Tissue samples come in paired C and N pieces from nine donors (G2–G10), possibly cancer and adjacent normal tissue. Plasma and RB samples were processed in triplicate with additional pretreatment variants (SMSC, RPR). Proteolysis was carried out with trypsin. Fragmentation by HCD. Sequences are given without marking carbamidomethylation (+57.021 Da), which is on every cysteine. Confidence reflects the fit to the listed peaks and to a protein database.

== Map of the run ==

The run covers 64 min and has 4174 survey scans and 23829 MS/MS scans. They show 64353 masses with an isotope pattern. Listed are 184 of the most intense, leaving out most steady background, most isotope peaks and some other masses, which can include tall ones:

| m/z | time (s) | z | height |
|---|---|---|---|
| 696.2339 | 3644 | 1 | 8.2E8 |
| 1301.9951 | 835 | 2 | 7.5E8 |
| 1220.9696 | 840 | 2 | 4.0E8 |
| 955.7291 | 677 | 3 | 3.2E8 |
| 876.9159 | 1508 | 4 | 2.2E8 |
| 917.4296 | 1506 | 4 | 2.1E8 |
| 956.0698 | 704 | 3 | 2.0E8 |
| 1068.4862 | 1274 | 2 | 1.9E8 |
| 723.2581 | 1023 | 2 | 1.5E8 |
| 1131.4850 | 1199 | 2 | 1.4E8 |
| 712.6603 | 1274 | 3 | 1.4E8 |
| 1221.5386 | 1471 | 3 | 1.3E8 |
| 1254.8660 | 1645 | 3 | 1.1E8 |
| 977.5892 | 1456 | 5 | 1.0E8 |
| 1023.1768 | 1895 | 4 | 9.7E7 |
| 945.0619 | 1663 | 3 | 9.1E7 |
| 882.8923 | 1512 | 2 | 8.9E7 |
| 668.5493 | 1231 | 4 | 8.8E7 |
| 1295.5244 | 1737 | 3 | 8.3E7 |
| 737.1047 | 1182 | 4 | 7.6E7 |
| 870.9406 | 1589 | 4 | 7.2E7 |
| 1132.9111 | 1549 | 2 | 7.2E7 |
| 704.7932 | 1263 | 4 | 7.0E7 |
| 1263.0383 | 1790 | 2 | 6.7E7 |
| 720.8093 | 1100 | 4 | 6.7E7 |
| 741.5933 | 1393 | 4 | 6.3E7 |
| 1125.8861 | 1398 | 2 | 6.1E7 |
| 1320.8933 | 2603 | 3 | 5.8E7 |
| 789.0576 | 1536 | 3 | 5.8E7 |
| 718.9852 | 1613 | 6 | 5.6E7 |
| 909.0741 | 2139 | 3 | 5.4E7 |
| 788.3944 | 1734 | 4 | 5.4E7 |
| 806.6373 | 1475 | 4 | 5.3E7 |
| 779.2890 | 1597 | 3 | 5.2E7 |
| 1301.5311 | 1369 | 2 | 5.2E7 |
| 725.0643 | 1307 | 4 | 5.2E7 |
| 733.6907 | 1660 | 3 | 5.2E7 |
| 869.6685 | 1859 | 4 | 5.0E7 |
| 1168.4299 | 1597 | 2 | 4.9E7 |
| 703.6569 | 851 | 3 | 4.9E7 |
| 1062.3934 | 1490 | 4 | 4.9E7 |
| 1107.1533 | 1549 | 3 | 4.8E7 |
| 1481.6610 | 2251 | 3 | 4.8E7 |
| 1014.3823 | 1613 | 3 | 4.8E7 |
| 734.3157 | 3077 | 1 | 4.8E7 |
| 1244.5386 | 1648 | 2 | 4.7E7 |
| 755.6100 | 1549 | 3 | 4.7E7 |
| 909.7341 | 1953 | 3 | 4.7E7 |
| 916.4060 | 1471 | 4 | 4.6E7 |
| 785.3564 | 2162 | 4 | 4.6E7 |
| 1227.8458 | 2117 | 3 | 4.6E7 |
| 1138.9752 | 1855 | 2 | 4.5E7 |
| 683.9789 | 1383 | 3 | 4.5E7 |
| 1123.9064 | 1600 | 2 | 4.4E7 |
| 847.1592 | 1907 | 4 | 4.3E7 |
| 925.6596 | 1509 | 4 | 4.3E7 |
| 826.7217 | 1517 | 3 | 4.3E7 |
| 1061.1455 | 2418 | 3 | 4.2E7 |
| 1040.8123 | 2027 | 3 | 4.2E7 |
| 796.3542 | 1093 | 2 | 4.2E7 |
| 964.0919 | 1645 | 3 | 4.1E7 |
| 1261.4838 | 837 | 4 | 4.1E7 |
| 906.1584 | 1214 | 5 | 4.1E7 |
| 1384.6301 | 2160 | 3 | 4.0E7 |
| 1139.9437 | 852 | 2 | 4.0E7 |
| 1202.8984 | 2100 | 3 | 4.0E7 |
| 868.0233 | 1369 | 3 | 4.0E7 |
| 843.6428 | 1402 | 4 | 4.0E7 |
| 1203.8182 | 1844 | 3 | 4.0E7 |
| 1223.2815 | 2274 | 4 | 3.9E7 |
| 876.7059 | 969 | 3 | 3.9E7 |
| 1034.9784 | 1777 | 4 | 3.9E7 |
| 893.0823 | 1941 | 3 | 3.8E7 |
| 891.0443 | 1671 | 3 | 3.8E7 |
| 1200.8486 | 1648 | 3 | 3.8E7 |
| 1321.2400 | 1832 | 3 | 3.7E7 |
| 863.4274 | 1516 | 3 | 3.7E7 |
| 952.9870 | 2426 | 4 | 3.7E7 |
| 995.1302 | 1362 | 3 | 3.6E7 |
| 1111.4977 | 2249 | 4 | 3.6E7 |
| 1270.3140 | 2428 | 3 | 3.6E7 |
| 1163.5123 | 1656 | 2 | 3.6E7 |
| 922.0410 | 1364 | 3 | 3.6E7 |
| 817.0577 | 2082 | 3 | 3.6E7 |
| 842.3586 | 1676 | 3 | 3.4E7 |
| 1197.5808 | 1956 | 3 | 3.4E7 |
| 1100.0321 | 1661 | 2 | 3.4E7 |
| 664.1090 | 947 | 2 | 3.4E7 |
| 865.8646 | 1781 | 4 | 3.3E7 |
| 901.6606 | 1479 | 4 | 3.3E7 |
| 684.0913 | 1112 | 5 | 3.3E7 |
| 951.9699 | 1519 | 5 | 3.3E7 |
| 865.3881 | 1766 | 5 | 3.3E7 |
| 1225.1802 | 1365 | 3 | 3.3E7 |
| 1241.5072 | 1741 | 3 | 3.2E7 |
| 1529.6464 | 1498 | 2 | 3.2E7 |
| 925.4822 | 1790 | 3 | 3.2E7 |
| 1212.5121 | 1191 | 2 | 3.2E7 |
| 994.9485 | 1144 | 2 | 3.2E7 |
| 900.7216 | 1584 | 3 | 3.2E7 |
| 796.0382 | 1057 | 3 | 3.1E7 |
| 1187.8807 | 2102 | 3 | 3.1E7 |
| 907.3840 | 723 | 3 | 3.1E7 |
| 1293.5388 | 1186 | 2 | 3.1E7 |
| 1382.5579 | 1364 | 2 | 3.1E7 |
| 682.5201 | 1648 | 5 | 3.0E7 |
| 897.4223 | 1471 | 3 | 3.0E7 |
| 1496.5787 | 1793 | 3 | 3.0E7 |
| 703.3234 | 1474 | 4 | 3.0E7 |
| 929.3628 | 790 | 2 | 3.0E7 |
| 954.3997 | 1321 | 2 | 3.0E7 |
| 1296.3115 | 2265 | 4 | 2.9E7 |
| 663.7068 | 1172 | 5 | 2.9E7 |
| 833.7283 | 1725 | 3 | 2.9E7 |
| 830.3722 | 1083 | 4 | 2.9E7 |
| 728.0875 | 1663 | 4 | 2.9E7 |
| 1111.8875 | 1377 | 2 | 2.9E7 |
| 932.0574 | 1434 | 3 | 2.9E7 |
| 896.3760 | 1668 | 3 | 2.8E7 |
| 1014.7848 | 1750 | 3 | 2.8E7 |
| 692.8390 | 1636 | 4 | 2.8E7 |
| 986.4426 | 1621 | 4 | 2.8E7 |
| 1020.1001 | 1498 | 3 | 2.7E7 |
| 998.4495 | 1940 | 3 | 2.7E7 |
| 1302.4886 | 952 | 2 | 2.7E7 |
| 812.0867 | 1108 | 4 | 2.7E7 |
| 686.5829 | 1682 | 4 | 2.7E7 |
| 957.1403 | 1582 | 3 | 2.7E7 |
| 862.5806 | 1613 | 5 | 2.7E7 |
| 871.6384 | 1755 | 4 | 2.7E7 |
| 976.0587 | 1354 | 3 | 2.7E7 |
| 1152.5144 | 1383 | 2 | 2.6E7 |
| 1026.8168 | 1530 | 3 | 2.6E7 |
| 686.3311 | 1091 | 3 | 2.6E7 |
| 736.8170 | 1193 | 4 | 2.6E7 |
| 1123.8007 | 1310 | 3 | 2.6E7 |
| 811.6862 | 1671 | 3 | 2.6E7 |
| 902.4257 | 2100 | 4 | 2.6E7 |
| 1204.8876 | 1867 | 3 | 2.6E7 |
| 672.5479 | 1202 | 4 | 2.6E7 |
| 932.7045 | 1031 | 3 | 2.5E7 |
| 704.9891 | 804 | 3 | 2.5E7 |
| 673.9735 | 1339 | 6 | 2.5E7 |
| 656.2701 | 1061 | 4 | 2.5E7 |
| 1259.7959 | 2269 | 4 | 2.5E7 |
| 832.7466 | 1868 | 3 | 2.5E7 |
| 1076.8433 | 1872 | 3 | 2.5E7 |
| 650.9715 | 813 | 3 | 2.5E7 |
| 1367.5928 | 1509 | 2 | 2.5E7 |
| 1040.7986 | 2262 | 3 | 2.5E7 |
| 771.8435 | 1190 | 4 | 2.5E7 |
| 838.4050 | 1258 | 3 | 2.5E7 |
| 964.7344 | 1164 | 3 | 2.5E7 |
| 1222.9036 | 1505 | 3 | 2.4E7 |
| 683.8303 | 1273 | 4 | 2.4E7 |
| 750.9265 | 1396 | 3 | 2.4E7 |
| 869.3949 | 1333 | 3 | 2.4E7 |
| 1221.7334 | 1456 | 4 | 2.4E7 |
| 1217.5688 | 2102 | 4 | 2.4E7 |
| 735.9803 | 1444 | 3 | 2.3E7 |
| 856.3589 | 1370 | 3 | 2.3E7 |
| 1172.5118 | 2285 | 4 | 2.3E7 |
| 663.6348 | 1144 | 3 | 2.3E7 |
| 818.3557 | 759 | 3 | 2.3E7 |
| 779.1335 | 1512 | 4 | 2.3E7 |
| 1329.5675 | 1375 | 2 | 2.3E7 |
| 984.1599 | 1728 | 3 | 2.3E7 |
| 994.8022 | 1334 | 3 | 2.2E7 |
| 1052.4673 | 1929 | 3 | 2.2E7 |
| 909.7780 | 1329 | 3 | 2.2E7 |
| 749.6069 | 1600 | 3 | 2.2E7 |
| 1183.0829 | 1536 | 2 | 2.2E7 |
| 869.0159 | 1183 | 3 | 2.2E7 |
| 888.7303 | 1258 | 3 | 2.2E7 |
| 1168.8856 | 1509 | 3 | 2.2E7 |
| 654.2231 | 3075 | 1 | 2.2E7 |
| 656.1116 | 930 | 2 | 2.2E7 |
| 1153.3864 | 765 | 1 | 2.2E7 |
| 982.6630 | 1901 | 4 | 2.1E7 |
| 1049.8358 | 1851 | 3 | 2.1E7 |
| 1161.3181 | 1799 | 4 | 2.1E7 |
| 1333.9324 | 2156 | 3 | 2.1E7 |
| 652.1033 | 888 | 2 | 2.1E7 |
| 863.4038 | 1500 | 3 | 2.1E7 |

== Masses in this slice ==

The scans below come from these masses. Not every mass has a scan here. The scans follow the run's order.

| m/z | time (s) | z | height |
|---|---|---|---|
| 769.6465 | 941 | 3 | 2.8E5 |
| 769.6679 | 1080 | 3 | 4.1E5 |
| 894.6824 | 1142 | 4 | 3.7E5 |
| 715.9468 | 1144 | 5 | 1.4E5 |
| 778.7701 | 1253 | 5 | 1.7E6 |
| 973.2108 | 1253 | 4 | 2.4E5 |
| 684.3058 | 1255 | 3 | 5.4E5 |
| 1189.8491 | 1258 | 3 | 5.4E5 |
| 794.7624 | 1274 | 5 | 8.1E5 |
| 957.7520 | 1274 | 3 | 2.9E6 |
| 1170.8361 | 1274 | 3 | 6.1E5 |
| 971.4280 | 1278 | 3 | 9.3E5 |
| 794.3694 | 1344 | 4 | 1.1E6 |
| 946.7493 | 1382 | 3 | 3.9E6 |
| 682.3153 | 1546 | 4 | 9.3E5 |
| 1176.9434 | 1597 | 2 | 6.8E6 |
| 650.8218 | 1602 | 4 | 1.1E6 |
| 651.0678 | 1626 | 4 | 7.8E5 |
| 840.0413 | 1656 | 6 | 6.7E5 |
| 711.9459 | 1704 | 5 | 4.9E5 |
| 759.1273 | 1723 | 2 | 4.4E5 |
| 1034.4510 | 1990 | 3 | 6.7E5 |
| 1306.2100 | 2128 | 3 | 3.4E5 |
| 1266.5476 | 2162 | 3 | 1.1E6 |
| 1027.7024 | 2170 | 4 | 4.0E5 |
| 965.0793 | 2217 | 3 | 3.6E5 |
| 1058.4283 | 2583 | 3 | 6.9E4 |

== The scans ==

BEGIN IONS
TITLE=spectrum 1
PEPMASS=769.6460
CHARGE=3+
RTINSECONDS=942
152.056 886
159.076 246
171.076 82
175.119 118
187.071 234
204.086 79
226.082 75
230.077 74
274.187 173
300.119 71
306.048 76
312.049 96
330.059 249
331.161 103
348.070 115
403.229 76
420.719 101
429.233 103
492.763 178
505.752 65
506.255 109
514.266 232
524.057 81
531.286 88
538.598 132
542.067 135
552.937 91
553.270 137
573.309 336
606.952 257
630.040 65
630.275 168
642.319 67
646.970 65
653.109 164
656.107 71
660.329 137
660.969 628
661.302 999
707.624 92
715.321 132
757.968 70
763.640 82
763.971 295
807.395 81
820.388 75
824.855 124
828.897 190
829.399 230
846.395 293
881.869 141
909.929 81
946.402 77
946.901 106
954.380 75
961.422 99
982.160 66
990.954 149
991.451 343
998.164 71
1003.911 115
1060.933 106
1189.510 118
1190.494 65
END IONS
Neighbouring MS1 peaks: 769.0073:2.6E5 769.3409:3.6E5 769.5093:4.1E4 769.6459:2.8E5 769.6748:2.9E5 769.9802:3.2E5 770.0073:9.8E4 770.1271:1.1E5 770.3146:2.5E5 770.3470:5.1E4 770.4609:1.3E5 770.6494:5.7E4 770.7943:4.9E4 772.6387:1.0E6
Explained peaks: y1 +R = 175.119, y2 +V = 274.187, y3 +E = 403.229, y4 +Q = 531.286, y5 +E = 660.329, y7 +GE = 846.395, y8 +D = 961.422, y10 +NN = 1189.510, y14++ = 824.855, y15++ +N = 881.869, y16++ +E = 946.402, y17++ +D = 1003.911, y18++ +N = 1060.933, y18+++ = 707.624, b2 +GE = 187.071, y4-NH3 = 514.266, y5-H2O = 642.319, a2 = 159.076, p-H2O+++ = 763.640, p-NH3+++ = 763.971, y16++ isotope = 946.901
First choice: GENDENTDDKNNDGEEQEVR (99%)

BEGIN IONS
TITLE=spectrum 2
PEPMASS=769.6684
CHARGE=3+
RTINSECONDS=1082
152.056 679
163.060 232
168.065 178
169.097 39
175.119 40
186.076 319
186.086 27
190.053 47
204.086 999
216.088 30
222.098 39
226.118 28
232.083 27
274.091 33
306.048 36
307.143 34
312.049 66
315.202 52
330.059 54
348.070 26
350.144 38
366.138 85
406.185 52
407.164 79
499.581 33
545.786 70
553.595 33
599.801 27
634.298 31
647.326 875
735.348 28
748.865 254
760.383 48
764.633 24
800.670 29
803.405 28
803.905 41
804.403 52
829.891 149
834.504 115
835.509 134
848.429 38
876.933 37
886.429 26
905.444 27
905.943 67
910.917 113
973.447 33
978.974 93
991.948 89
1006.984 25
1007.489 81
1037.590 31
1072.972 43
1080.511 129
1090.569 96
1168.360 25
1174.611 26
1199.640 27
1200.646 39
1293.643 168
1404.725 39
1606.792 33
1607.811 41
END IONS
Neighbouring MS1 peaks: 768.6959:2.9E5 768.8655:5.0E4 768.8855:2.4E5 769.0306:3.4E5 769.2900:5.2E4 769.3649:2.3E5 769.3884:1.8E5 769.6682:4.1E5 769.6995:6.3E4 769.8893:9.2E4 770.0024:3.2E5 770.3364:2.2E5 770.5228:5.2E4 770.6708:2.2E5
Explained peaks: y1 +R = 175.119, y3 +CA = 406.185, y5 +LD = 634.298, y6 +T = 735.348, y7 +I = 848.429, b2-NH3 = 226.118, oxonium HexNAc-2H2O = 168.065, oxonium HexNAc-H2O = 186.076, oxonium HexNAc = 204.086, oxonium HexHexNAc = 366.138, Y2+++ = 499.581, Y0++ = 545.786, Y3+++ = 553.595, Y1++ = 647.326, Y2++ = 748.865, Y3++ = 829.891, Y4++ = 910.917, Y5++ = 991.948, Y0 = 1090.569, Y1 = 1293.643
First choice: KN(HexNAc2Hex5)ITLDCAR (90%)

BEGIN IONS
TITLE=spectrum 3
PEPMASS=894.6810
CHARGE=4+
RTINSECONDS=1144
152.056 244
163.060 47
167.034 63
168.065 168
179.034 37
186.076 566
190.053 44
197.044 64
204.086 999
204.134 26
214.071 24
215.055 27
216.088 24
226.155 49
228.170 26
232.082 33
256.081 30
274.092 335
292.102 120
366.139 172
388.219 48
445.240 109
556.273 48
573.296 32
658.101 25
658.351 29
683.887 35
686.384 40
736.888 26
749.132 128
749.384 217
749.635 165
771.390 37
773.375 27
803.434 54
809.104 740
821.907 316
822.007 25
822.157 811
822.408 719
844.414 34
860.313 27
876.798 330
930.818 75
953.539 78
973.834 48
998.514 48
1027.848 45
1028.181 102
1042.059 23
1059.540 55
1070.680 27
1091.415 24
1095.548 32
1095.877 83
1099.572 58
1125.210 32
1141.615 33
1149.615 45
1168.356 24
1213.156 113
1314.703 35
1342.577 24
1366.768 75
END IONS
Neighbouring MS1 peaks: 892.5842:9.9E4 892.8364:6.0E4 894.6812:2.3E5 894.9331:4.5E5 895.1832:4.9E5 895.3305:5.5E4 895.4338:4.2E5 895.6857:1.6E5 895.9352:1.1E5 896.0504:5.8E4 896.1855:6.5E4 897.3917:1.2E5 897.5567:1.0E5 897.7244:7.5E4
Explained peaks: y2 +GK = 204.134, y4 +PS = 388.219, y5 +G = 445.240, y6 +Q = 573.296, y7 +I = 686.384, y10 +PAV = 953.539, y12 +ST = 1141.615, y14 +PK = 1366.768, y14++ = 683.887, y23++ = 1042.059, y24++ +D = 1099.572, b2 +KV = 228.170, b9 = 773.375, b10 +A = 844.414, b12 +SK = 1059.540, b16++ = 736.888, y6-NH3 = 556.273, oxonium HexNAc-2H2O = 168.065, oxonium HexNAc-H2O = 186.076, oxonium HexNAc = 204.086, oxonium NeuAc-H2O = 274.092, oxonium NeuAc = 292.102, oxonium HexHexNAc = 366.139, Y0+++ = 809.104, Y1+++ = 876.798, Y0++ = 1213.156, Y1++ = 1314.703, int KP = 226.155
First choice: KVDGGGTSAASKPKSTPAVIQGPSGK with O-linked sugar of composition HexNAc2Hex1NeuAc2 (+1150.402 Da) (unlocalised) (90%)

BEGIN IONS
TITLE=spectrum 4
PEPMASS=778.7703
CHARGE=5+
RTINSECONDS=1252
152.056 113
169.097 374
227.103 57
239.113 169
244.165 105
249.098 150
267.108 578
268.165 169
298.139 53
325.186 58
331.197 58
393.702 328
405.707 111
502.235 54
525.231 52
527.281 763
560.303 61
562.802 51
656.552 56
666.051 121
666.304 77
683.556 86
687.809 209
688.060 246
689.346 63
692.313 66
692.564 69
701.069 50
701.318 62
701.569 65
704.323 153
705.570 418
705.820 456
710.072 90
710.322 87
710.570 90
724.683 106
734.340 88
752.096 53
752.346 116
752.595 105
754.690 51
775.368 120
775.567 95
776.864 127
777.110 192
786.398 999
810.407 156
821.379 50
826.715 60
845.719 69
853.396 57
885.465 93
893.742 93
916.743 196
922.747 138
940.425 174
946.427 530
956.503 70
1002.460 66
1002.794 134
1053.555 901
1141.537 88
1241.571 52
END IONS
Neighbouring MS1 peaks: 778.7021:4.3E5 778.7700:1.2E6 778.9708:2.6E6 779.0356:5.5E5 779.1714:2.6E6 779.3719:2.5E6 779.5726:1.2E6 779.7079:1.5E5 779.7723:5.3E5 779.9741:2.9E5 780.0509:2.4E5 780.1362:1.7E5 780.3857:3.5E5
Explained peaks: y2 +PK = 244.165, y3 +S = 331.197, y6 +ASA = 560.303, y7 +E = 689.346, y8 +P = 786.398, y8++ = 393.702, y9 +V = 885.465, y10 +A = 956.503, y11 +P = 1053.555, y11++ = 527.281, y12++ +A = 562.802, b2 +HE = 267.108, b7 = 775.368, b13++ = 704.323, b14+++ +P = 502.235, b22+++ = 754.690, b24+++ +SE = 826.715, b25+++ +G = 845.719, b27+++ +SG = 893.742, b28+++ +S = 922.747, b29+++ +A = 946.427, b31+++ +PA = 1002.460, b2-H2O = 249.098, a2 = 239.113, int PA = 169.097, int EP = 227.103, int PAV = 268.165, int AEP = 298.139, int PVQ = 325.186, b31+++ isotope = 1002.794
First choice: HEPVQPSAHHSAEPAEAGKAETSEGSGSAPAVPEASASPK (90%)

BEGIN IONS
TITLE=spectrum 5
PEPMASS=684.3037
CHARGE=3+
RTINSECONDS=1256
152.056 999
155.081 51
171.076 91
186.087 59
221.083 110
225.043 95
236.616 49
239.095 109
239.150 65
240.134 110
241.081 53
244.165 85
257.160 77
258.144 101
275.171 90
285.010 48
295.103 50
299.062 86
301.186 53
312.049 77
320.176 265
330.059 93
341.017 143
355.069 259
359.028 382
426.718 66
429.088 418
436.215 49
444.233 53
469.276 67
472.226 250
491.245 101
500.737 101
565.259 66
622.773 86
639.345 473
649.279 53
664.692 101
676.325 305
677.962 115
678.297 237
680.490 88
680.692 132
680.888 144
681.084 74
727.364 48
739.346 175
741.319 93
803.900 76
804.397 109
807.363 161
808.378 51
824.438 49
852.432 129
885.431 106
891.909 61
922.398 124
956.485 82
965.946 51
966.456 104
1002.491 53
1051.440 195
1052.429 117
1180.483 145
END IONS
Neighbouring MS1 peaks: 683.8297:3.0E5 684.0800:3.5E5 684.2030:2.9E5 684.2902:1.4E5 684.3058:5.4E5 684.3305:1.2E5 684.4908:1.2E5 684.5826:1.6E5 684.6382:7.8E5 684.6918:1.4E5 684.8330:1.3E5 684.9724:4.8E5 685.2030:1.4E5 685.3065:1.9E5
Explained peaks: y2 +QK = 275.171, y4 +SE = 491.245, y6 +GQ = 676.325, y7 +M = 807.363, y8 +D = 922.398, y9 +E = 1051.440, y10 +E = 1180.483, b2 +QK = 257.160, b8++ = 436.215, b9++ +E = 500.737, b10++ +E = 565.259, b11++ +D = 622.773, y2-NH3 = 258.144, b2-H2O = 239.150, b2-NH3 = 240.134, b7-NH3 = 741.319, p-H2O+++ = 678.297
First choice: QKN(deam)SGQNLEEDMGQSEQK (50%) or QKNSGQN(deam)LEEDMGQSEQK (35%) or QKNSGQ(deam)NLEEDMGQSEQK (5%)
The peaks do not settle the modification site.

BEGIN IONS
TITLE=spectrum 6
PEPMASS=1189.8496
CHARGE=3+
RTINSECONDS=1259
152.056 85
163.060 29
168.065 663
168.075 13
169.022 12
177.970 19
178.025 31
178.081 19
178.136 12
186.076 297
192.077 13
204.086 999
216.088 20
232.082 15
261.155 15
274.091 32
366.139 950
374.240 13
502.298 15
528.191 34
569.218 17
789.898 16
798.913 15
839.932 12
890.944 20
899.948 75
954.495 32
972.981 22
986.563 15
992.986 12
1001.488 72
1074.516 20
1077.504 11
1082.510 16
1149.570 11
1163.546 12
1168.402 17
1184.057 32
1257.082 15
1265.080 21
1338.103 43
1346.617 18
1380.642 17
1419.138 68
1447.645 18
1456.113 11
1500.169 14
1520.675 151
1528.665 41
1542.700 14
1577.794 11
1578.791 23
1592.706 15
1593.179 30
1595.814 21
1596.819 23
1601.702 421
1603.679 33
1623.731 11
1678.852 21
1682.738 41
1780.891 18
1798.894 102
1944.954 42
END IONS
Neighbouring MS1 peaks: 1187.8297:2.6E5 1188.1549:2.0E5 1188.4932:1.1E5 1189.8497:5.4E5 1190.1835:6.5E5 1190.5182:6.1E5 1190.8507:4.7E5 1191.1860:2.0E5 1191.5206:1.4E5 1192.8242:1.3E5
Explained peaks: y2 +NK = 261.155, y3 +I = 374.240, y4 +Q = 502.298, y10 = 986.563, b12-NH3 = 1077.504, oxonium HexNAc-2H2O = 168.065, oxonium HexNAc-H2O = 186.076, oxonium HexNAc = 204.086, oxonium HexHexNAc = 366.139, oxonium Hex2HexNAc = 528.191, Y1++ = 899.948, Y1+Fuc++ = 972.981, Y2++ = 1001.488, Y2+Fuc++ = 1074.516, Y3++ = 1082.510, Y4++ = 1163.546, Y0 = 1595.814, Y1 = 1798.894, Y1+Fuc = 1944.954, Y0 isotope = 1596.819
First choice: EAGN(HexNAc5Hex5Fuc1)HTSGAGLVQINK (90%)

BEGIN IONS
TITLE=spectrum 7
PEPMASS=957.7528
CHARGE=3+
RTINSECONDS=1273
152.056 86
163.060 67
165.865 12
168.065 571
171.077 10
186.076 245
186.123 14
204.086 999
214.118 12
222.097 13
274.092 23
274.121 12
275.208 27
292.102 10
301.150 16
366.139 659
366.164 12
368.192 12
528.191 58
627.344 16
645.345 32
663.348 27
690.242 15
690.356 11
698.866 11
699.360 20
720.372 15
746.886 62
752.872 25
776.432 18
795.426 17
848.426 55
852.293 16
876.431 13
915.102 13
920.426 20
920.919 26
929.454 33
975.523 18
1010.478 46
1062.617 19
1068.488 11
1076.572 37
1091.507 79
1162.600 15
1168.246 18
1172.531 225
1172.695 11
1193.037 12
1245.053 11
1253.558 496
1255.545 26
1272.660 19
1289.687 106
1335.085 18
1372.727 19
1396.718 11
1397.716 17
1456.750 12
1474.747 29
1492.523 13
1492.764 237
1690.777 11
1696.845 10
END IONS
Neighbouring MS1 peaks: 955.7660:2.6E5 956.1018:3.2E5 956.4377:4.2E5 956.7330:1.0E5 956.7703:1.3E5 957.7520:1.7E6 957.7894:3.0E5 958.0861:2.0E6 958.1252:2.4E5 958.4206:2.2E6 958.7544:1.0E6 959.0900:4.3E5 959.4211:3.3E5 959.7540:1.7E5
Explained peaks: y2 +KK = 275.208, y5 +CID = 663.348, y6 +I = 776.432, y8 +AQ = 975.523, y9 +T = 1076.572, b2 +NV = 214.118, b6 = 627.344, b4-H2O = 368.192, a2 = 186.123, oxonium HexNAc-2H2O = 168.065, oxonium HexNAc-H2O = 186.076, oxonium HexNAc = 204.086, oxonium HexHexNAc = 366.139, oxonium Hex2HexNAc = 528.191, Y1++ = 746.886, Y2++ = 848.426, Y3++ = 929.454, Y4++ = 1010.478, Y5++ = 1091.507, Y0 = 1289.687, Y1 = 1492.764, int IC = 274.121, int TAQ = 301.150
First choice: NVTAQICIDKK plus an N-glycan near 1582 Da; its composition is open (90%)

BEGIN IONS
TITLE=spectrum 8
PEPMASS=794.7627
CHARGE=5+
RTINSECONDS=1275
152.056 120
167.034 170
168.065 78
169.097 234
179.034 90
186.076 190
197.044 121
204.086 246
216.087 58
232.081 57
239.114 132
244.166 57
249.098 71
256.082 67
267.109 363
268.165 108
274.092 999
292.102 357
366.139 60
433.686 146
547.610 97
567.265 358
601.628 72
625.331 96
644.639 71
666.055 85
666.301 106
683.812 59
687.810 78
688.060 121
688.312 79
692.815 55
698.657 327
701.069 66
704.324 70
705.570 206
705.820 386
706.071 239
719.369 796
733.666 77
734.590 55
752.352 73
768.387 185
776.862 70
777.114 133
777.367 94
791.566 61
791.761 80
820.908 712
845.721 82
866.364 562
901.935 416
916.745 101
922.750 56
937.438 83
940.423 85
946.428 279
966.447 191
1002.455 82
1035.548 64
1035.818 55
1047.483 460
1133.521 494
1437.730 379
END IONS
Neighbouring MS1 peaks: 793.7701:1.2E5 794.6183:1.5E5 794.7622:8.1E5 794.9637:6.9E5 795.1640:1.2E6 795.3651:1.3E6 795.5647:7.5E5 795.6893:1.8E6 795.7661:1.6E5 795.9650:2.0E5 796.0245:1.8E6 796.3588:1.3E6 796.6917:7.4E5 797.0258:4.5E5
Explained peaks: y2 +PK = 244.166, y8 = 866.364, y8++ = 433.686, y11 +PAV = 1133.521, y11++ = 567.265, b2 +HE = 267.109, b13++ = 704.324, b25+++ = 845.721, b28+++ +SGS = 922.750, b29+++ +A = 946.428, b31+++ +PA = 1002.455, y8-H3PO4 = 768.387, y11-H3PO4 = 1035.548, y14-NH3++ = 666.301, b2-H2O = 249.098, b9-NH3 = 966.447, a2 = 239.114, int PAV = 268.165
First choice: HEPVQPSAHHSAEPAEAGKAETSEGSGSAPAVPEASAS(ph)PK (45%) or HEPVQPSAHHSAEPAEAGKAETSEGSGSAPAVPEAS(ph)ASPK (10%) or anything else (45%)
The peaks do not settle the modification site.

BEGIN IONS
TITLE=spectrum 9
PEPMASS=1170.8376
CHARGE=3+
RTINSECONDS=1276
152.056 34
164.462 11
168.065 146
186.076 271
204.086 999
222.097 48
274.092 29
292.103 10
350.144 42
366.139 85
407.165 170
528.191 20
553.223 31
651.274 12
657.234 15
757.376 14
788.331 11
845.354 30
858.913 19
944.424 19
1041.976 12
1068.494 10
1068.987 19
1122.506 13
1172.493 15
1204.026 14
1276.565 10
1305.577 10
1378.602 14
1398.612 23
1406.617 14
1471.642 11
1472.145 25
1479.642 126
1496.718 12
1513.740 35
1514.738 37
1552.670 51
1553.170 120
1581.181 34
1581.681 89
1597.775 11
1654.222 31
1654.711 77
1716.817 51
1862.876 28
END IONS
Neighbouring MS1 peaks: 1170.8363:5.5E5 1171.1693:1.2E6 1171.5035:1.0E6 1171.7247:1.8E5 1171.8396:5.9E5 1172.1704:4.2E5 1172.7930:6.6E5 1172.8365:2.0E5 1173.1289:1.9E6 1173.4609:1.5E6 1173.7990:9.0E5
Explained peaks: y6 = 651.274, y7 +H = 788.331, y8 +G = 845.354, y9 +V = 944.424, oxonium HexNAc-2H2O = 168.065, oxonium HexNAc-H2O = 186.076, oxonium HexNAc = 204.086, oxonium HexHexNAc = 366.139, oxonium Hex2HexNAc = 528.191, Y0++ = 757.376, Y1++ = 858.913, Y4++ = 1122.506, Y0 = 1513.740, Y1 = 1716.817, Y1+Fuc = 1862.876, Y0 isotope = 1514.738
First choice: NITQIVGHSGCEAK plus an N-glycan near 1997 Da; its composition is open (90%)

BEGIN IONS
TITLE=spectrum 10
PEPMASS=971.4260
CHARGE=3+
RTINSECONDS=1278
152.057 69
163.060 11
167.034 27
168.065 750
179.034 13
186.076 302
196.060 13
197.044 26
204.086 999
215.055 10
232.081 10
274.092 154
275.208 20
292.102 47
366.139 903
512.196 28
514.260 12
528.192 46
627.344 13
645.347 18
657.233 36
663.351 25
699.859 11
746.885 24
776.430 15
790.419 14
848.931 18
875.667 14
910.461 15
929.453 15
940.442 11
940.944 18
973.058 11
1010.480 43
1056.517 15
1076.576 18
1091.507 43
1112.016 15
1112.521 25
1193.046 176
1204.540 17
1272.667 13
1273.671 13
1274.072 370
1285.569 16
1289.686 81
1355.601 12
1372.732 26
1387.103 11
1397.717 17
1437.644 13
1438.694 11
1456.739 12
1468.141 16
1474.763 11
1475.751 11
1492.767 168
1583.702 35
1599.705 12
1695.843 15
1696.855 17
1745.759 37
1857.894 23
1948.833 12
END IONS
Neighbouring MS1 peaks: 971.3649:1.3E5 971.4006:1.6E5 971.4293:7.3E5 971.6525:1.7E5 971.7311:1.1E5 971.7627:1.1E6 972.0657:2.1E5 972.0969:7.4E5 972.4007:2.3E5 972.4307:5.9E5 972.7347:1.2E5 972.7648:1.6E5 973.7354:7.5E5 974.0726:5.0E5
Explained peaks: y2 +KK = 275.208, y5 +CID = 663.351, y6 +I = 776.430, y9 +TAQ = 1076.576, b5 = 514.260, b6 +I = 627.344, oxonium HexNAc-2H2O = 168.065, oxonium HexNAc-H2O = 186.076, oxonium HexNAc = 204.086, oxonium HexHexNAc = 366.139, oxonium Hex2HexNAc = 528.192, Y1++ = 746.885, Y3++ = 929.453, Y4++ = 1010.480, Y5++ = 1091.507, Y0 = 1289.686, Y1 = 1492.767, Y2 = 1695.843, Y3 = 1857.894, Y2 isotope = 1696.855
First choice: NVTAQICIDKK carrying about 1623 Da of N-glycan of unsettled composition (90%)

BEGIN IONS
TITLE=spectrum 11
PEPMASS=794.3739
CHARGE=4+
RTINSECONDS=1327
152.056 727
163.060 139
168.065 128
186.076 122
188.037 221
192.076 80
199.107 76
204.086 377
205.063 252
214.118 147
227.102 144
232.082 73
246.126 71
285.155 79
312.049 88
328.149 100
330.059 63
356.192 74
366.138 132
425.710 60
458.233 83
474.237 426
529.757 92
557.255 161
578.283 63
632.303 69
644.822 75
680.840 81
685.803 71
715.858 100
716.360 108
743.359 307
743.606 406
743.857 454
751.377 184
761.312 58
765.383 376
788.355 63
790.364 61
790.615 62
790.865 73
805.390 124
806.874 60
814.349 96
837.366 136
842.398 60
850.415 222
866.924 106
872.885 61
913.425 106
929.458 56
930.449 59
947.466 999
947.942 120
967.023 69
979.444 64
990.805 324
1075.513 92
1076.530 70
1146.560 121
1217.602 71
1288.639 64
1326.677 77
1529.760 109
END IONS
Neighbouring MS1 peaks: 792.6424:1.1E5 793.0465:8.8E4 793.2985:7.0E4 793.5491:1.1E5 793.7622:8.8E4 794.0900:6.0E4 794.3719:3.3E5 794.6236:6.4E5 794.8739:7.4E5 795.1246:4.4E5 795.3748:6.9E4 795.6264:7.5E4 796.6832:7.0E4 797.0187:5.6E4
Explained peaks: y4 = 458.233, y8 = 850.415, y8++ = 425.710, y9 +P = 947.466, y9++ = 474.237, y11 +AQ = 1146.560, y12 +A = 1217.602, y13 +A = 1288.639, y13++ = 644.822, y15++ +AA = 715.858, y16++ +A = 751.377, y24+++ = 805.390, y29+++ = 990.805, y29++++ = 743.359, b2 +GM(ox) = 205.063, b7 = 761.312, b15++ = 837.366, b16++ +A = 872.885, b19++ +AAA = 979.444, y9-H2O = 929.458, y9-NH3 = 930.449, y10-NH3++ = 529.757, int AAA = 214.118, int GQV = 285.155, int PET = 328.149, int GQVA = 356.192, int PETTQ = 557.255, y15++ isotope = 716.360, y29++++ isotope = 743.606, y29++++ 2nd isotope = 743.857
First choice: GM(ox)PETTQPDKQCGQVAAAAAAQPPASHGPER (90%)

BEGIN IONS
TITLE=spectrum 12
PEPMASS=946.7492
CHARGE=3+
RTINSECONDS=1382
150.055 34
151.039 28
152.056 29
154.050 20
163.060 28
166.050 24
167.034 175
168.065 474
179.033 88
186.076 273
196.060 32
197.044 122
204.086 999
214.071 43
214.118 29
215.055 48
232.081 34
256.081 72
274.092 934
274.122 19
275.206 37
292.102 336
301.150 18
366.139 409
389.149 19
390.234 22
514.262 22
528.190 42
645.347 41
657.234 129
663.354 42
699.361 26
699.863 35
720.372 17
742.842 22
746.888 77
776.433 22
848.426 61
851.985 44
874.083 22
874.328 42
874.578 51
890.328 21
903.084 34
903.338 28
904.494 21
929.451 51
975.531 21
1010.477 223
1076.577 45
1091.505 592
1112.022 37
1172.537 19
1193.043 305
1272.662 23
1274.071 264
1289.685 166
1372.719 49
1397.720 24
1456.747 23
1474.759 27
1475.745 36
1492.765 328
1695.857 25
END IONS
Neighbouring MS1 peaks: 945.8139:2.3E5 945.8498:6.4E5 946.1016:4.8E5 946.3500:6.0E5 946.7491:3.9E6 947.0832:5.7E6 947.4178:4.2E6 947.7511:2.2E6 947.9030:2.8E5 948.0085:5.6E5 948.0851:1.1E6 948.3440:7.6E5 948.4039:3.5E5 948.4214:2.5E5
Explained peaks: y2 +KK = 275.206, y3 +D = 390.234, y5 +CI = 663.354, y6 +I = 776.433, y7 +Q = 904.494, y8 +A = 975.531, y9 +T = 1076.577, b2 +NV = 214.118, b5 +TAQ = 514.262, y5-H2O = 645.347, oxonium HexNAc-2H2O = 168.065, oxonium HexNAc-H2O = 186.076, oxonium HexNAc = 204.086, oxonium NeuAc-H2O = 274.092, oxonium NeuAc = 292.102, oxonium HexHexNAc = 366.139, oxonium Hex2HexNAc = 528.190, oxonium HexHexNAcNeuAc = 657.234, Y1++ = 746.888, Y2++ = 848.426, Y3++ = 929.451, Y4++ = 1010.477, Y5++ = 1091.505, Y0 = 1289.685, Y1 = 1492.765, Y2 = 1695.857, int IC = 274.122, int TAQ = 301.150, int CID = 389.149
First choice: N(HexNAc3Hex4NeuAc1)VTAQICIDKK (90%)

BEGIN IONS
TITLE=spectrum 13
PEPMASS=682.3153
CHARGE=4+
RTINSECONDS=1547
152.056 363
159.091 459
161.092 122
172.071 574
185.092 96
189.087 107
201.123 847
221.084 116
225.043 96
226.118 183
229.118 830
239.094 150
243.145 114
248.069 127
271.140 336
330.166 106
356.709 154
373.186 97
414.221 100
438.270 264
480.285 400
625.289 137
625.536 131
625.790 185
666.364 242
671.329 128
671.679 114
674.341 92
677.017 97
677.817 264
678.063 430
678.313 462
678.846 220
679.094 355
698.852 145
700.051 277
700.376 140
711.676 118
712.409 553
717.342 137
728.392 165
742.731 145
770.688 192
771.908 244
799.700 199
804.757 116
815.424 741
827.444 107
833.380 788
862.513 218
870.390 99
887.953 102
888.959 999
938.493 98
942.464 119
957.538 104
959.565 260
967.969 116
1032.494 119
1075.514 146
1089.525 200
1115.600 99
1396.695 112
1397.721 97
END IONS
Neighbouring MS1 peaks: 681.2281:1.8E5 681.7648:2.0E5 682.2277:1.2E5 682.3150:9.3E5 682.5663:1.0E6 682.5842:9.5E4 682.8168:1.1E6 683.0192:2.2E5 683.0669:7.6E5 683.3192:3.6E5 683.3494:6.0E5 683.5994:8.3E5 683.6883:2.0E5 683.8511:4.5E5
Explained peaks: y7 = 712.409, y7++ = 356.709, y8 +D = 827.444, y8++ = 414.221, y9 +D = 942.464, y10 +F = 1089.525, y13 +GHI = 1396.695, y13++ = 698.852, y17++ = 887.953, y18++ +C = 967.969, y20++ +SQ = 1075.514, y20+++ = 717.342, y21+++ +C = 770.688, y22+++ +S = 799.700, y23+++ +T = 833.380, y23++++ = 625.289, b2 +VE = 229.118, b3 +T = 330.166, a2 = 201.123, p-H2O++++ = 677.817, p-NH3++++ = 678.063, int TS-CO = 161.092, int TS = 189.087, int SC = 248.069, y23++++ isotope = 625.536, y23++++ 2nd isotope = 625.790, p-NH3++++ isotope = 678.313
First choice: VETSCSQCGAHLGHIFDDGPRPTGK (90%)

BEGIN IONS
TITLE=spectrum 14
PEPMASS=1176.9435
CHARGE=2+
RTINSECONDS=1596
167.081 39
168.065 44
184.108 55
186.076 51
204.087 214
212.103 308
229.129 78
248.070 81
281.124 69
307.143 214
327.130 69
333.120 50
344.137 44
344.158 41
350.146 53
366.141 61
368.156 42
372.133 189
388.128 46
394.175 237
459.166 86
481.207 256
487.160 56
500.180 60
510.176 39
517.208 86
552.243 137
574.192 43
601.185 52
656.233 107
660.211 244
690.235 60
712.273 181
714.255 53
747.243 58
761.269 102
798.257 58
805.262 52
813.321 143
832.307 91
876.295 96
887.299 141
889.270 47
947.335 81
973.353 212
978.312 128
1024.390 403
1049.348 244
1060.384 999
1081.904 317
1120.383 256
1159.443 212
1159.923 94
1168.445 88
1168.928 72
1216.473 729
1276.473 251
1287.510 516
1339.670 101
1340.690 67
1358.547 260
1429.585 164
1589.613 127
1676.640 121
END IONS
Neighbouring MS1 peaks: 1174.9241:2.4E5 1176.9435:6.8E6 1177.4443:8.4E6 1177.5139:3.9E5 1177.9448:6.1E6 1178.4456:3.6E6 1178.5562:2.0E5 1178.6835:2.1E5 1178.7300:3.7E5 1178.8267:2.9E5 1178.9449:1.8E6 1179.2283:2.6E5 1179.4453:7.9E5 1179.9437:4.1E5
Explained peaks: y2 +CK = 307.143, b3 +DPN = 327.130, b4 +C = 487.160, b5 +S = 574.192, b7 +CA = 805.262, b8 +A = 876.295, a4 = 459.166
First choice: DPNCSCAAGVSCTCAGSCKCK selected as M+3 (75%) or anything else (25%)

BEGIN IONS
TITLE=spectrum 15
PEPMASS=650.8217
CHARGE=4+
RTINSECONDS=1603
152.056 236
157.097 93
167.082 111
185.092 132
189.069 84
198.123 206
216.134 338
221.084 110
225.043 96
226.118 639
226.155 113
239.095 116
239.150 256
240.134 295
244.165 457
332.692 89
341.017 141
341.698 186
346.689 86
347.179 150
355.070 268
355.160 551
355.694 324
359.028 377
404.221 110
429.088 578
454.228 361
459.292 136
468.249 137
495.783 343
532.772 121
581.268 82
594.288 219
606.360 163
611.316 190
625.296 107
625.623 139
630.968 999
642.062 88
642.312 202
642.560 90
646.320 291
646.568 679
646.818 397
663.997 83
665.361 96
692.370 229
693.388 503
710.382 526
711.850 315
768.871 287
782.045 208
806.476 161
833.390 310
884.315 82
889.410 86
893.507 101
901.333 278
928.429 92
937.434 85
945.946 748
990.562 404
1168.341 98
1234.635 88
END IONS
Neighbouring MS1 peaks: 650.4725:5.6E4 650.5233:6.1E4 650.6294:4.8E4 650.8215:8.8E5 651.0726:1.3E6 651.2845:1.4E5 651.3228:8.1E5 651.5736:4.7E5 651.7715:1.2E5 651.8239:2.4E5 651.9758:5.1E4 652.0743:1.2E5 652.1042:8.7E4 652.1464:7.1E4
Explained peaks: y2 +PK = 244.165, y4 +SK = 459.292, y5 +F = 606.360, y6 +S = 693.388, y7 +I = 806.476, y8 +S = 893.507, y9 +P = 990.562, y9++ = 495.783, y11 +ED = 1234.635, y13++ +GM = 711.850, y14++ +N = 768.871, y15++ +E = 833.390, y17++ +PQ = 945.946, y17+++ = 630.968, y18+++ +V = 663.997, y21+++ +PQE = 782.045, b5 = 611.316, b6 +V = 710.382, b6++ = 355.694, b7++ +P = 404.221, b8++ +Q = 468.249, b9++ +E = 532.772, y2-H2O = 226.155, y17-NH3++ = 937.434, b2-H2O = 239.150, b2-NH3 = 240.134, b5-NH3 = 594.288, b6-H2O = 692.370, b6-H2O++ = 346.689, b6-NH3++ = 347.179, p-H2O++++ = 646.320, p-NH3++++ = 646.568, int PS-CO = 157.097, int PS-H2O = 167.082, int PS = 185.092, int GM = 189.069, int PQ-CO = 198.123, int SK = 216.134, int PQ = 226.118, int PQE = 355.160, int PQEV = 454.228, p-NH3++++ isotope = 646.818
First choice: QKPQEVPQENGMEDPSISFSKPK (99%)

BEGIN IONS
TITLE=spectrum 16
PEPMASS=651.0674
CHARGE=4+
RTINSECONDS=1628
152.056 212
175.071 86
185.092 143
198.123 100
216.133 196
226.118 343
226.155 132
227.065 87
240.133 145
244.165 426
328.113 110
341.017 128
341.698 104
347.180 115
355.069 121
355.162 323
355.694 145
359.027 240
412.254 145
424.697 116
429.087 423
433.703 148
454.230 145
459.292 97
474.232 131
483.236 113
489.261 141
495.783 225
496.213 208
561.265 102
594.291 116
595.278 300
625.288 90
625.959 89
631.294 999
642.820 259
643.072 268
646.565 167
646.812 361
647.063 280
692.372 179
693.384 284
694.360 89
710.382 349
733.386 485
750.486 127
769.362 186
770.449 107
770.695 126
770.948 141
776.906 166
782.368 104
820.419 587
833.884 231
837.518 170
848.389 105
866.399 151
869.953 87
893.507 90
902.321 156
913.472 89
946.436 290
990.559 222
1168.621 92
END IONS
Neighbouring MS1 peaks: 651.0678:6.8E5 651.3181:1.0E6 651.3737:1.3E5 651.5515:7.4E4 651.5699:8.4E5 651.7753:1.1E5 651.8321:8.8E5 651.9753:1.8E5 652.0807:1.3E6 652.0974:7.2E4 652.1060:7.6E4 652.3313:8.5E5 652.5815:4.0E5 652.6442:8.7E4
Against scan 15, this peptide measures about 0.98 Da heavier. The peaks in common include that scan's b6, b6++, y2, y4, y6, y8, y9 and y9++. Moved by the same mass, divided by the ion's charge: that scan's y14++ to 769.362, y15++ to 833.884, y17++ to 946.436, y17+++ to 631.294, y21+++ to 782.368.
Explained peaks: y2 +PK = 244.165, y4 +SK = 459.292, y6 +SF = 693.384, y8 +SI = 893.507, y9 +P = 990.559, y9++ = 495.783, y14++ = 769.362, y15++ +E = 833.884, y17++ +PQ = 946.436, y17+++ = 631.294, y21+++ = 782.368, b6 = 710.382, b6++ = 355.694, y2-H2O = 226.155, b2-NH3 = 240.133, b5-NH3 = 594.291, b6-H2O = 692.372, b6-NH3++ = 347.180, p-H2O++++ = 646.565, p-NH3++++ = 646.812, int PQE = 355.162, int PQEV = 454.230, p-NH3++++ isotope = 647.063
First choice: QKPQEVPQEN(deam)GMEDPSISFSKPK (85%) or anything else (15%)

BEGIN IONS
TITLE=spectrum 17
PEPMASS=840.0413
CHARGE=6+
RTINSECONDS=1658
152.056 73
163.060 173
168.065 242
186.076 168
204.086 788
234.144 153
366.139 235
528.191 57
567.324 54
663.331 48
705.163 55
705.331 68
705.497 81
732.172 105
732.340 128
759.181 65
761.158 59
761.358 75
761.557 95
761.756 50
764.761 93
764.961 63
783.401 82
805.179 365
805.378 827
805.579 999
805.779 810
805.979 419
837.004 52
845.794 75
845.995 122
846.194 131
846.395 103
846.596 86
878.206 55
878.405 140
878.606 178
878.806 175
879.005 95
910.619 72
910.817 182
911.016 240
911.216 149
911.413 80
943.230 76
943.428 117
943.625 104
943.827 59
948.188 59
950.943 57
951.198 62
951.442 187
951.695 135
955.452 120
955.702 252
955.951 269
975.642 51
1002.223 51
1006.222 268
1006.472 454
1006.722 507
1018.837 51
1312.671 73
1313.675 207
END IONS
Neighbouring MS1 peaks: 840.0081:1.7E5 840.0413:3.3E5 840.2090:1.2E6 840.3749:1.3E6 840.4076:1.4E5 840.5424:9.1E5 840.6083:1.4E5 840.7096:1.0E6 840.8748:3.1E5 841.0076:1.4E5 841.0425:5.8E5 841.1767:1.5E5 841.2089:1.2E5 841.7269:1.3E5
Explained peaks: no ion series assigned
First choice: unknown

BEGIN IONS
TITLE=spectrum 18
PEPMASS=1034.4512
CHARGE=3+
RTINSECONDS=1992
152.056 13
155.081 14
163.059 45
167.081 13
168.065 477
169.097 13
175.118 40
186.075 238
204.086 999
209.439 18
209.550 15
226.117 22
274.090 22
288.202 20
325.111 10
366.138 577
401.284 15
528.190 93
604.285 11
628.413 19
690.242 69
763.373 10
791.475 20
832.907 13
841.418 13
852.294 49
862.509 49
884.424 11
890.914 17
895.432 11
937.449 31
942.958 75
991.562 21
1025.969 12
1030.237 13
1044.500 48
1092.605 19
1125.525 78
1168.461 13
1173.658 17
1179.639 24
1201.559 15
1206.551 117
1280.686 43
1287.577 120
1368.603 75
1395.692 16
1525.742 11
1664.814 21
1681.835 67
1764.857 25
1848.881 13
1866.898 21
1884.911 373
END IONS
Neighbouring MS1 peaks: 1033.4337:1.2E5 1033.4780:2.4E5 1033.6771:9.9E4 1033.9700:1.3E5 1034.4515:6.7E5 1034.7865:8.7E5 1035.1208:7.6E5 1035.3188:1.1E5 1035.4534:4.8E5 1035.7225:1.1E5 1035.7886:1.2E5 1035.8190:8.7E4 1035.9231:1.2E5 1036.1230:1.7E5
Explained peaks: y1 +R = 175.118, y2 +L = 288.202, y3 +L = 401.284, y5 +NL = 628.413, y6 +Y = 791.475, y7 +A = 862.509, y8 +E = 991.562, y9 +T = 1092.605, y10 +S = 1179.639, y11 +T = 1280.686, y12 +D = 1395.692, b11 = 1168.461, b2-H2O = 155.081, oxonium HexNAc-2H2O = 168.065, oxonium HexNAc-H2O = 186.075, oxonium HexNAc = 204.086, oxonium HexHexNAc = 366.138, oxonium Hex2HexNAc = 528.190, Y0++ = 841.418, Y1++ = 942.958, Y2++ = 1044.500, Y3++ = 1125.525, Y4++ = 1206.551, Y5++ = 1287.577, Y0 = 1681.835, Y1 = 1884.911
First choice: TAN(HexNAc3Hex5)DTSTEAYNLLLR (90%)

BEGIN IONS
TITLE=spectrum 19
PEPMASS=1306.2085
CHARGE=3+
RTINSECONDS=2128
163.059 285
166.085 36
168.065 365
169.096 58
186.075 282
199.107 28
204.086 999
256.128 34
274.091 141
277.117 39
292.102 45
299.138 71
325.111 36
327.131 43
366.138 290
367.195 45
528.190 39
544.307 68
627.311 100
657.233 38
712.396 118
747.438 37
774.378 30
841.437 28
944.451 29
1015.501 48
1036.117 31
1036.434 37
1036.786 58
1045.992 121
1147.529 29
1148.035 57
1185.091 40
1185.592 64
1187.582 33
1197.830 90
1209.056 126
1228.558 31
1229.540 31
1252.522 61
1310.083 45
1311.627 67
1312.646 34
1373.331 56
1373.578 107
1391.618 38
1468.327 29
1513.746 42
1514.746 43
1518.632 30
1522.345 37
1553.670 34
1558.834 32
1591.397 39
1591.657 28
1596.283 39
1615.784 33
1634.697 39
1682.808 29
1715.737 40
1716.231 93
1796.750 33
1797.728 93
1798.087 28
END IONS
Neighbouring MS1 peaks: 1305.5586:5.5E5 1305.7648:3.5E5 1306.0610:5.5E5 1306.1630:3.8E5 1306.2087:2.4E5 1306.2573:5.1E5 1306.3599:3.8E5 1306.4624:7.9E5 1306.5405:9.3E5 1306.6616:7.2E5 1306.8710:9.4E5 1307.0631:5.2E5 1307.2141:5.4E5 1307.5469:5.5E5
Explained peaks: y3 +YGK = 367.195, y5 +PY = 627.311, y6 +F = 774.378, y9 +LHY = 1187.582, y16++ = 944.451, b2 +YY = 327.131, a2 = 299.138, oxonium HexNAc-2H2O = 168.065, oxonium HexNAc-H2O = 186.075, oxonium HexNAc = 204.086, oxonium HexHexNAc = 366.138, oxonium Hex2HexNAc = 528.190, Y5+++ = 1036.117, Y1++ = 1209.056, Y3++ = 1391.618, Y5++ = 1553.670
First choice: YYPPNGTFSLHYFPYYGK, glycosylated (about 1703 Da of glycan, composition uncertain) (90%)

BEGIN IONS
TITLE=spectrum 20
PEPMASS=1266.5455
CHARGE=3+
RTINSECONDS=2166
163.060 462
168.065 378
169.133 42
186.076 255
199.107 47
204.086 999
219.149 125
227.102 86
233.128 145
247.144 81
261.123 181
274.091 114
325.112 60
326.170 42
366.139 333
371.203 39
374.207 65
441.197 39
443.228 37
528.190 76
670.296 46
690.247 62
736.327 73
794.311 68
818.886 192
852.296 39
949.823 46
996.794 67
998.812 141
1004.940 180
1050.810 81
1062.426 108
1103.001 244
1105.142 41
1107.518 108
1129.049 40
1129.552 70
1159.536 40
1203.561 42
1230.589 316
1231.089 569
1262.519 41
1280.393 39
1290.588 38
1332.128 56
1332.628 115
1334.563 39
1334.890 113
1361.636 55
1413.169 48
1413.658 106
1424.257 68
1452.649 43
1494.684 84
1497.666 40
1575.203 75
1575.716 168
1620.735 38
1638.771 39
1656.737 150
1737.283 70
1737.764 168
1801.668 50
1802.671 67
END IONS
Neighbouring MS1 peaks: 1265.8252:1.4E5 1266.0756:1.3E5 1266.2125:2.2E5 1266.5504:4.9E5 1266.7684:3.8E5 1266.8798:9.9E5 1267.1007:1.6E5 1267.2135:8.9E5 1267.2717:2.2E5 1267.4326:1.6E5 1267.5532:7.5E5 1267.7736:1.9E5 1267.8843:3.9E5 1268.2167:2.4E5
Explained peaks: y3 +HSK = 371.203, y6 +SYD = 736.327, y10 = 1107.518, b2 +VF = 247.144, y11-H2O = 1203.561, y15-NH3 = 1620.735, a2 = 219.149, oxonium HexNAc-2H2O = 168.065, oxonium HexNAc-H2O = 186.076, oxonium HexNAc = 204.086, oxonium HexHexNAc = 366.139, oxonium Hex2HexNAc = 528.190, Y0++ = 1129.049, Y1++ = 1230.589, Y2++ = 1332.128, Y3++ = 1413.169, Y5++ = 1575.203, int PYI = 374.207, Y0++ isotope = 1129.552, Y1++ isotope = 1231.089, Y2++ isotope = 1332.628, Y5++ isotope = 1575.716
First choice: VFPYISVMVNNGSLSYDHSK carrying about 1541 Da of N-glycan of unsettled composition (90%)

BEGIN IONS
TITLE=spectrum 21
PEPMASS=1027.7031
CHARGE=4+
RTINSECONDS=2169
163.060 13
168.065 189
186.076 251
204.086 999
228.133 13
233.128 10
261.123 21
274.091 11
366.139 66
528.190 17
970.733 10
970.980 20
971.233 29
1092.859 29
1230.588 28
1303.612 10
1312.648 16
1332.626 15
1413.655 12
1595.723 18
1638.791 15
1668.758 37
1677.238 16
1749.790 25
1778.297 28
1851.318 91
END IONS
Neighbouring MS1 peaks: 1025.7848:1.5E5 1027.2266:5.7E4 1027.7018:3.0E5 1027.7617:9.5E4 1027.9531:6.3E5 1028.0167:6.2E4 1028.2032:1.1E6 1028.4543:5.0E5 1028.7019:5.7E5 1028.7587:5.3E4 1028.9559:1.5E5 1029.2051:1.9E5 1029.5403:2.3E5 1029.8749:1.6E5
Explained peaks: no ion series assigned
First choice: unassigned

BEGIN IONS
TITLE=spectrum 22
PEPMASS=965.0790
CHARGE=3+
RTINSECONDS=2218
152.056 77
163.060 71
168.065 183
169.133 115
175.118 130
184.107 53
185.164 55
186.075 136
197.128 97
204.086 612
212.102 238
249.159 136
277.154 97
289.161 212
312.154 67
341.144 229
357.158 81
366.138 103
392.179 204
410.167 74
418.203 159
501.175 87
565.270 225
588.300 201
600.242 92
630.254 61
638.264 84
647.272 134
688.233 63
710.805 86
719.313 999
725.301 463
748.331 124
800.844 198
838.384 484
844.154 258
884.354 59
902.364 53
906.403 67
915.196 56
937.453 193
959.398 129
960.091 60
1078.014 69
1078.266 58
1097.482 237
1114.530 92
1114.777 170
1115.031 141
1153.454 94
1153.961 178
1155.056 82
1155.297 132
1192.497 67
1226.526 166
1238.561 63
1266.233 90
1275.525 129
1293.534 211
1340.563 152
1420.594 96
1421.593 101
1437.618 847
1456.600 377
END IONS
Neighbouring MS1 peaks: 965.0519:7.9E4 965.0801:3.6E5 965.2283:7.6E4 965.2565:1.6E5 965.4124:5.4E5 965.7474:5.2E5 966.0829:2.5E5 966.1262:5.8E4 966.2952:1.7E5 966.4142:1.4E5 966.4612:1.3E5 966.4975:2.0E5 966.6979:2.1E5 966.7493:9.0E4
Explained peaks: y1 +R = 175.118, y2 +N = 289.161, y3 +E = 418.203, y4 +F = 565.270, y5 +C = 725.301, y6 +L = 838.384, y7 +V = 937.453, y8 +C = 1097.482, y9 +E = 1226.526, y10 +N = 1340.563, y11 +P = 1437.618, y11++ = 719.313, y12++ +Y = 800.844, y19++ = 1153.454, b2 +IY = 277.154, b3 +D = 392.179, b5 +PV = 588.300, b6 +C = 748.331, b8 +GT = 906.403, b11 +DGN = 1192.497, b12 +T = 1293.534, b13 +Y = 1456.600, y11-NH3 = 1420.594, y11-NH3++ = 710.805, b12-H2O = 1275.525, a2 = 249.159, p-NH3+++ = 959.398, int PV-CO = 169.133, int PN-CO = 184.107, int PV = 197.128, int PN = 212.102, int DPV = 312.154, int PNE = 341.144, int PVC = 357.158, int PNEC = 501.175, int PNECV = 600.242, int PVCGTD = 630.254, y19++ isotope = 1153.961, y11-NH3 isotope = 1421.593
First choice: IYDPVCGTDGNTYPNECVLCFENR (99%)

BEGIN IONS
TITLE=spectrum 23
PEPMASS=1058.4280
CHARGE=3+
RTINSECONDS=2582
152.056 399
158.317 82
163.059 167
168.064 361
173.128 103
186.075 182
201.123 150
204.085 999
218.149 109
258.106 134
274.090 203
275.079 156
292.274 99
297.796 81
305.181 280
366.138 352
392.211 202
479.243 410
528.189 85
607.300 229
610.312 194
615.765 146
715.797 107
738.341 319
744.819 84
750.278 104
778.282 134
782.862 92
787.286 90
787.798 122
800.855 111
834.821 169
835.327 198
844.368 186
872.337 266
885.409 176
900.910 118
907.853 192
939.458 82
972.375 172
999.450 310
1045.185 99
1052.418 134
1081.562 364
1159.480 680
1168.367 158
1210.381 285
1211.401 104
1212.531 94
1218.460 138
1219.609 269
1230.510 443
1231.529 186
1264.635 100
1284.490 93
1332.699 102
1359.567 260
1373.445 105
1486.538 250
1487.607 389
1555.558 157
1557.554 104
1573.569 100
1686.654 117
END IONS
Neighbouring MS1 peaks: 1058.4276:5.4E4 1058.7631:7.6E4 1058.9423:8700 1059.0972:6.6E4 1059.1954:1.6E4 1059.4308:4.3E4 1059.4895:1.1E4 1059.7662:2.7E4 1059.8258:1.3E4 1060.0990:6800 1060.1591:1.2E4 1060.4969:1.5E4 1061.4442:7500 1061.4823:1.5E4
Explained peaks: y2 +AK = 218.149, y3 +S = 305.181, y4 +S = 392.211, y5 +S = 479.243, y6 +Q = 607.300, y7 +M = 738.341, y8 +F = 885.409, y9 +N = 999.450, y10 +C = 1159.480, y11 +A = 1230.510, y11++ = 615.765, y12 +E = 1359.567, y13++ +A = 715.797, y14 +G = 1487.607, y15++ +L = 800.855, y16++ +S = 844.368, y17++ +L = 900.910, b13 = 1210.381, b14 +Y = 1373.445, b15 +L = 1486.538, b16 +S = 1573.569, b17 +L = 1686.654, y2-NH3 = 201.123, b16-H2O = 1555.558, p-H2O+++ = 1052.418, int GAE = 258.106, int CN = 275.079
First choice: GTGAGGDS(ph)GPEEDYLSLGAEACNFMQSSSAK (40%) or GTGAGGDSGPEEDY(ph)LSLGAEACNFMQSSSAK (40%) or GT(ph)GAGGDSGPEEDYLSLGAEACNFMQSSSAK (15%)
The peaks do not settle the modification site.

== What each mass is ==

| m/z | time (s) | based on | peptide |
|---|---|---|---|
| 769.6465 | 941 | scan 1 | GENDENTDDKNNDGEEQEVR |
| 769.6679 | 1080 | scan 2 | KN(HexNAc2Hex5)ITLDCAR |
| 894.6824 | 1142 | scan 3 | KVDGGGTSAASKPKSTPAVIQGPSGK + O-linked sugar of composition HexNAc2Hex1NeuAc2 (+1150.402 Da) (site open) |
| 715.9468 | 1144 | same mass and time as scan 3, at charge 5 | KVDGGGTSAASKPKSTPAVIQGPSGK, carrying O-linked sugar of composition HexNAc2Hex1NeuAc2 (+1150.402 Da) at an undetermined site |
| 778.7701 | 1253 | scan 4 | HEPVQPSAHHSAEPAEAGKAETSEGSGSAPAVPEASASPK |
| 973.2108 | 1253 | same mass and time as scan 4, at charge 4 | HEPVQPSAHHSAEPAEAGKAETSEGSGSAPAVPEASASPK |
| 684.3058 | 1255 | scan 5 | QKN(deam)SGQNLEEDMGQSEQK (site uncertain) |
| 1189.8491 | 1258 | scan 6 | EAGN(HexNAc5Hex5Fuc1)HTSGAGLVQINK |
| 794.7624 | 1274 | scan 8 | HEPVQPSAHHSAEPAEAGKAETSEGSGSAPAVPEASAS(ph)PK (only a guess) |
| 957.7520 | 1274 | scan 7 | NVTAQICIDKK with an N-glycan of about 1582 Da, composition not settled |
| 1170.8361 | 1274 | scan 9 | NITQIVGHSGCEAK plus an N-glycan near 1997 Da; its composition is open |
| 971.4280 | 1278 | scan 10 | NVTAQICIDKK with an N-glycan of about 1623 Da, composition not settled |
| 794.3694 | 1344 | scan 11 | GM(ox)PETTQPDKQCGQVAAAAAAQPPASHGPER |
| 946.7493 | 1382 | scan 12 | N(HexNAc3Hex4NeuAc1)VTAQICIDKK |
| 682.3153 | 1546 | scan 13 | VETSCSQCGAHLGHIFDDGPRPTGK |
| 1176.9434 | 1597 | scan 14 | DPNCSCAAGVSCTCAGSCKCK selected as M+3 (uncertain) |
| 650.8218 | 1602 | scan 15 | QKPQEVPQENGMEDPSISFSKPK |
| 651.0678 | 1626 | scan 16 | QKPQEVPQEN(deam)GMEDPSISFSKPK |
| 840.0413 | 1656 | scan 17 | no label |
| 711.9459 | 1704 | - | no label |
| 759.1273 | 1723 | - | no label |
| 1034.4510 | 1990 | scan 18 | TAN(HexNAc3Hex5)DTSTEAYNLLLR |
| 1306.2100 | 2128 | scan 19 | YYPPNGTFSLHYFPYYGK, glycosylated (about 1703 Da of glycan, composition uncertain) |
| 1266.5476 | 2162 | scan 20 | VFPYISVMVNNGSLSYDHSK plus an N-glycan near 1541 Da; its composition is open |
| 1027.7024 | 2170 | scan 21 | no label |
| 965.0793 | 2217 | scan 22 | IYDPVCGTDGNTYPNECVLCFENR |
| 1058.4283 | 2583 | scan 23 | GTGAGGDS(ph)GPEEDYLSLGAEACNFMQSSSAK (site uncertain) |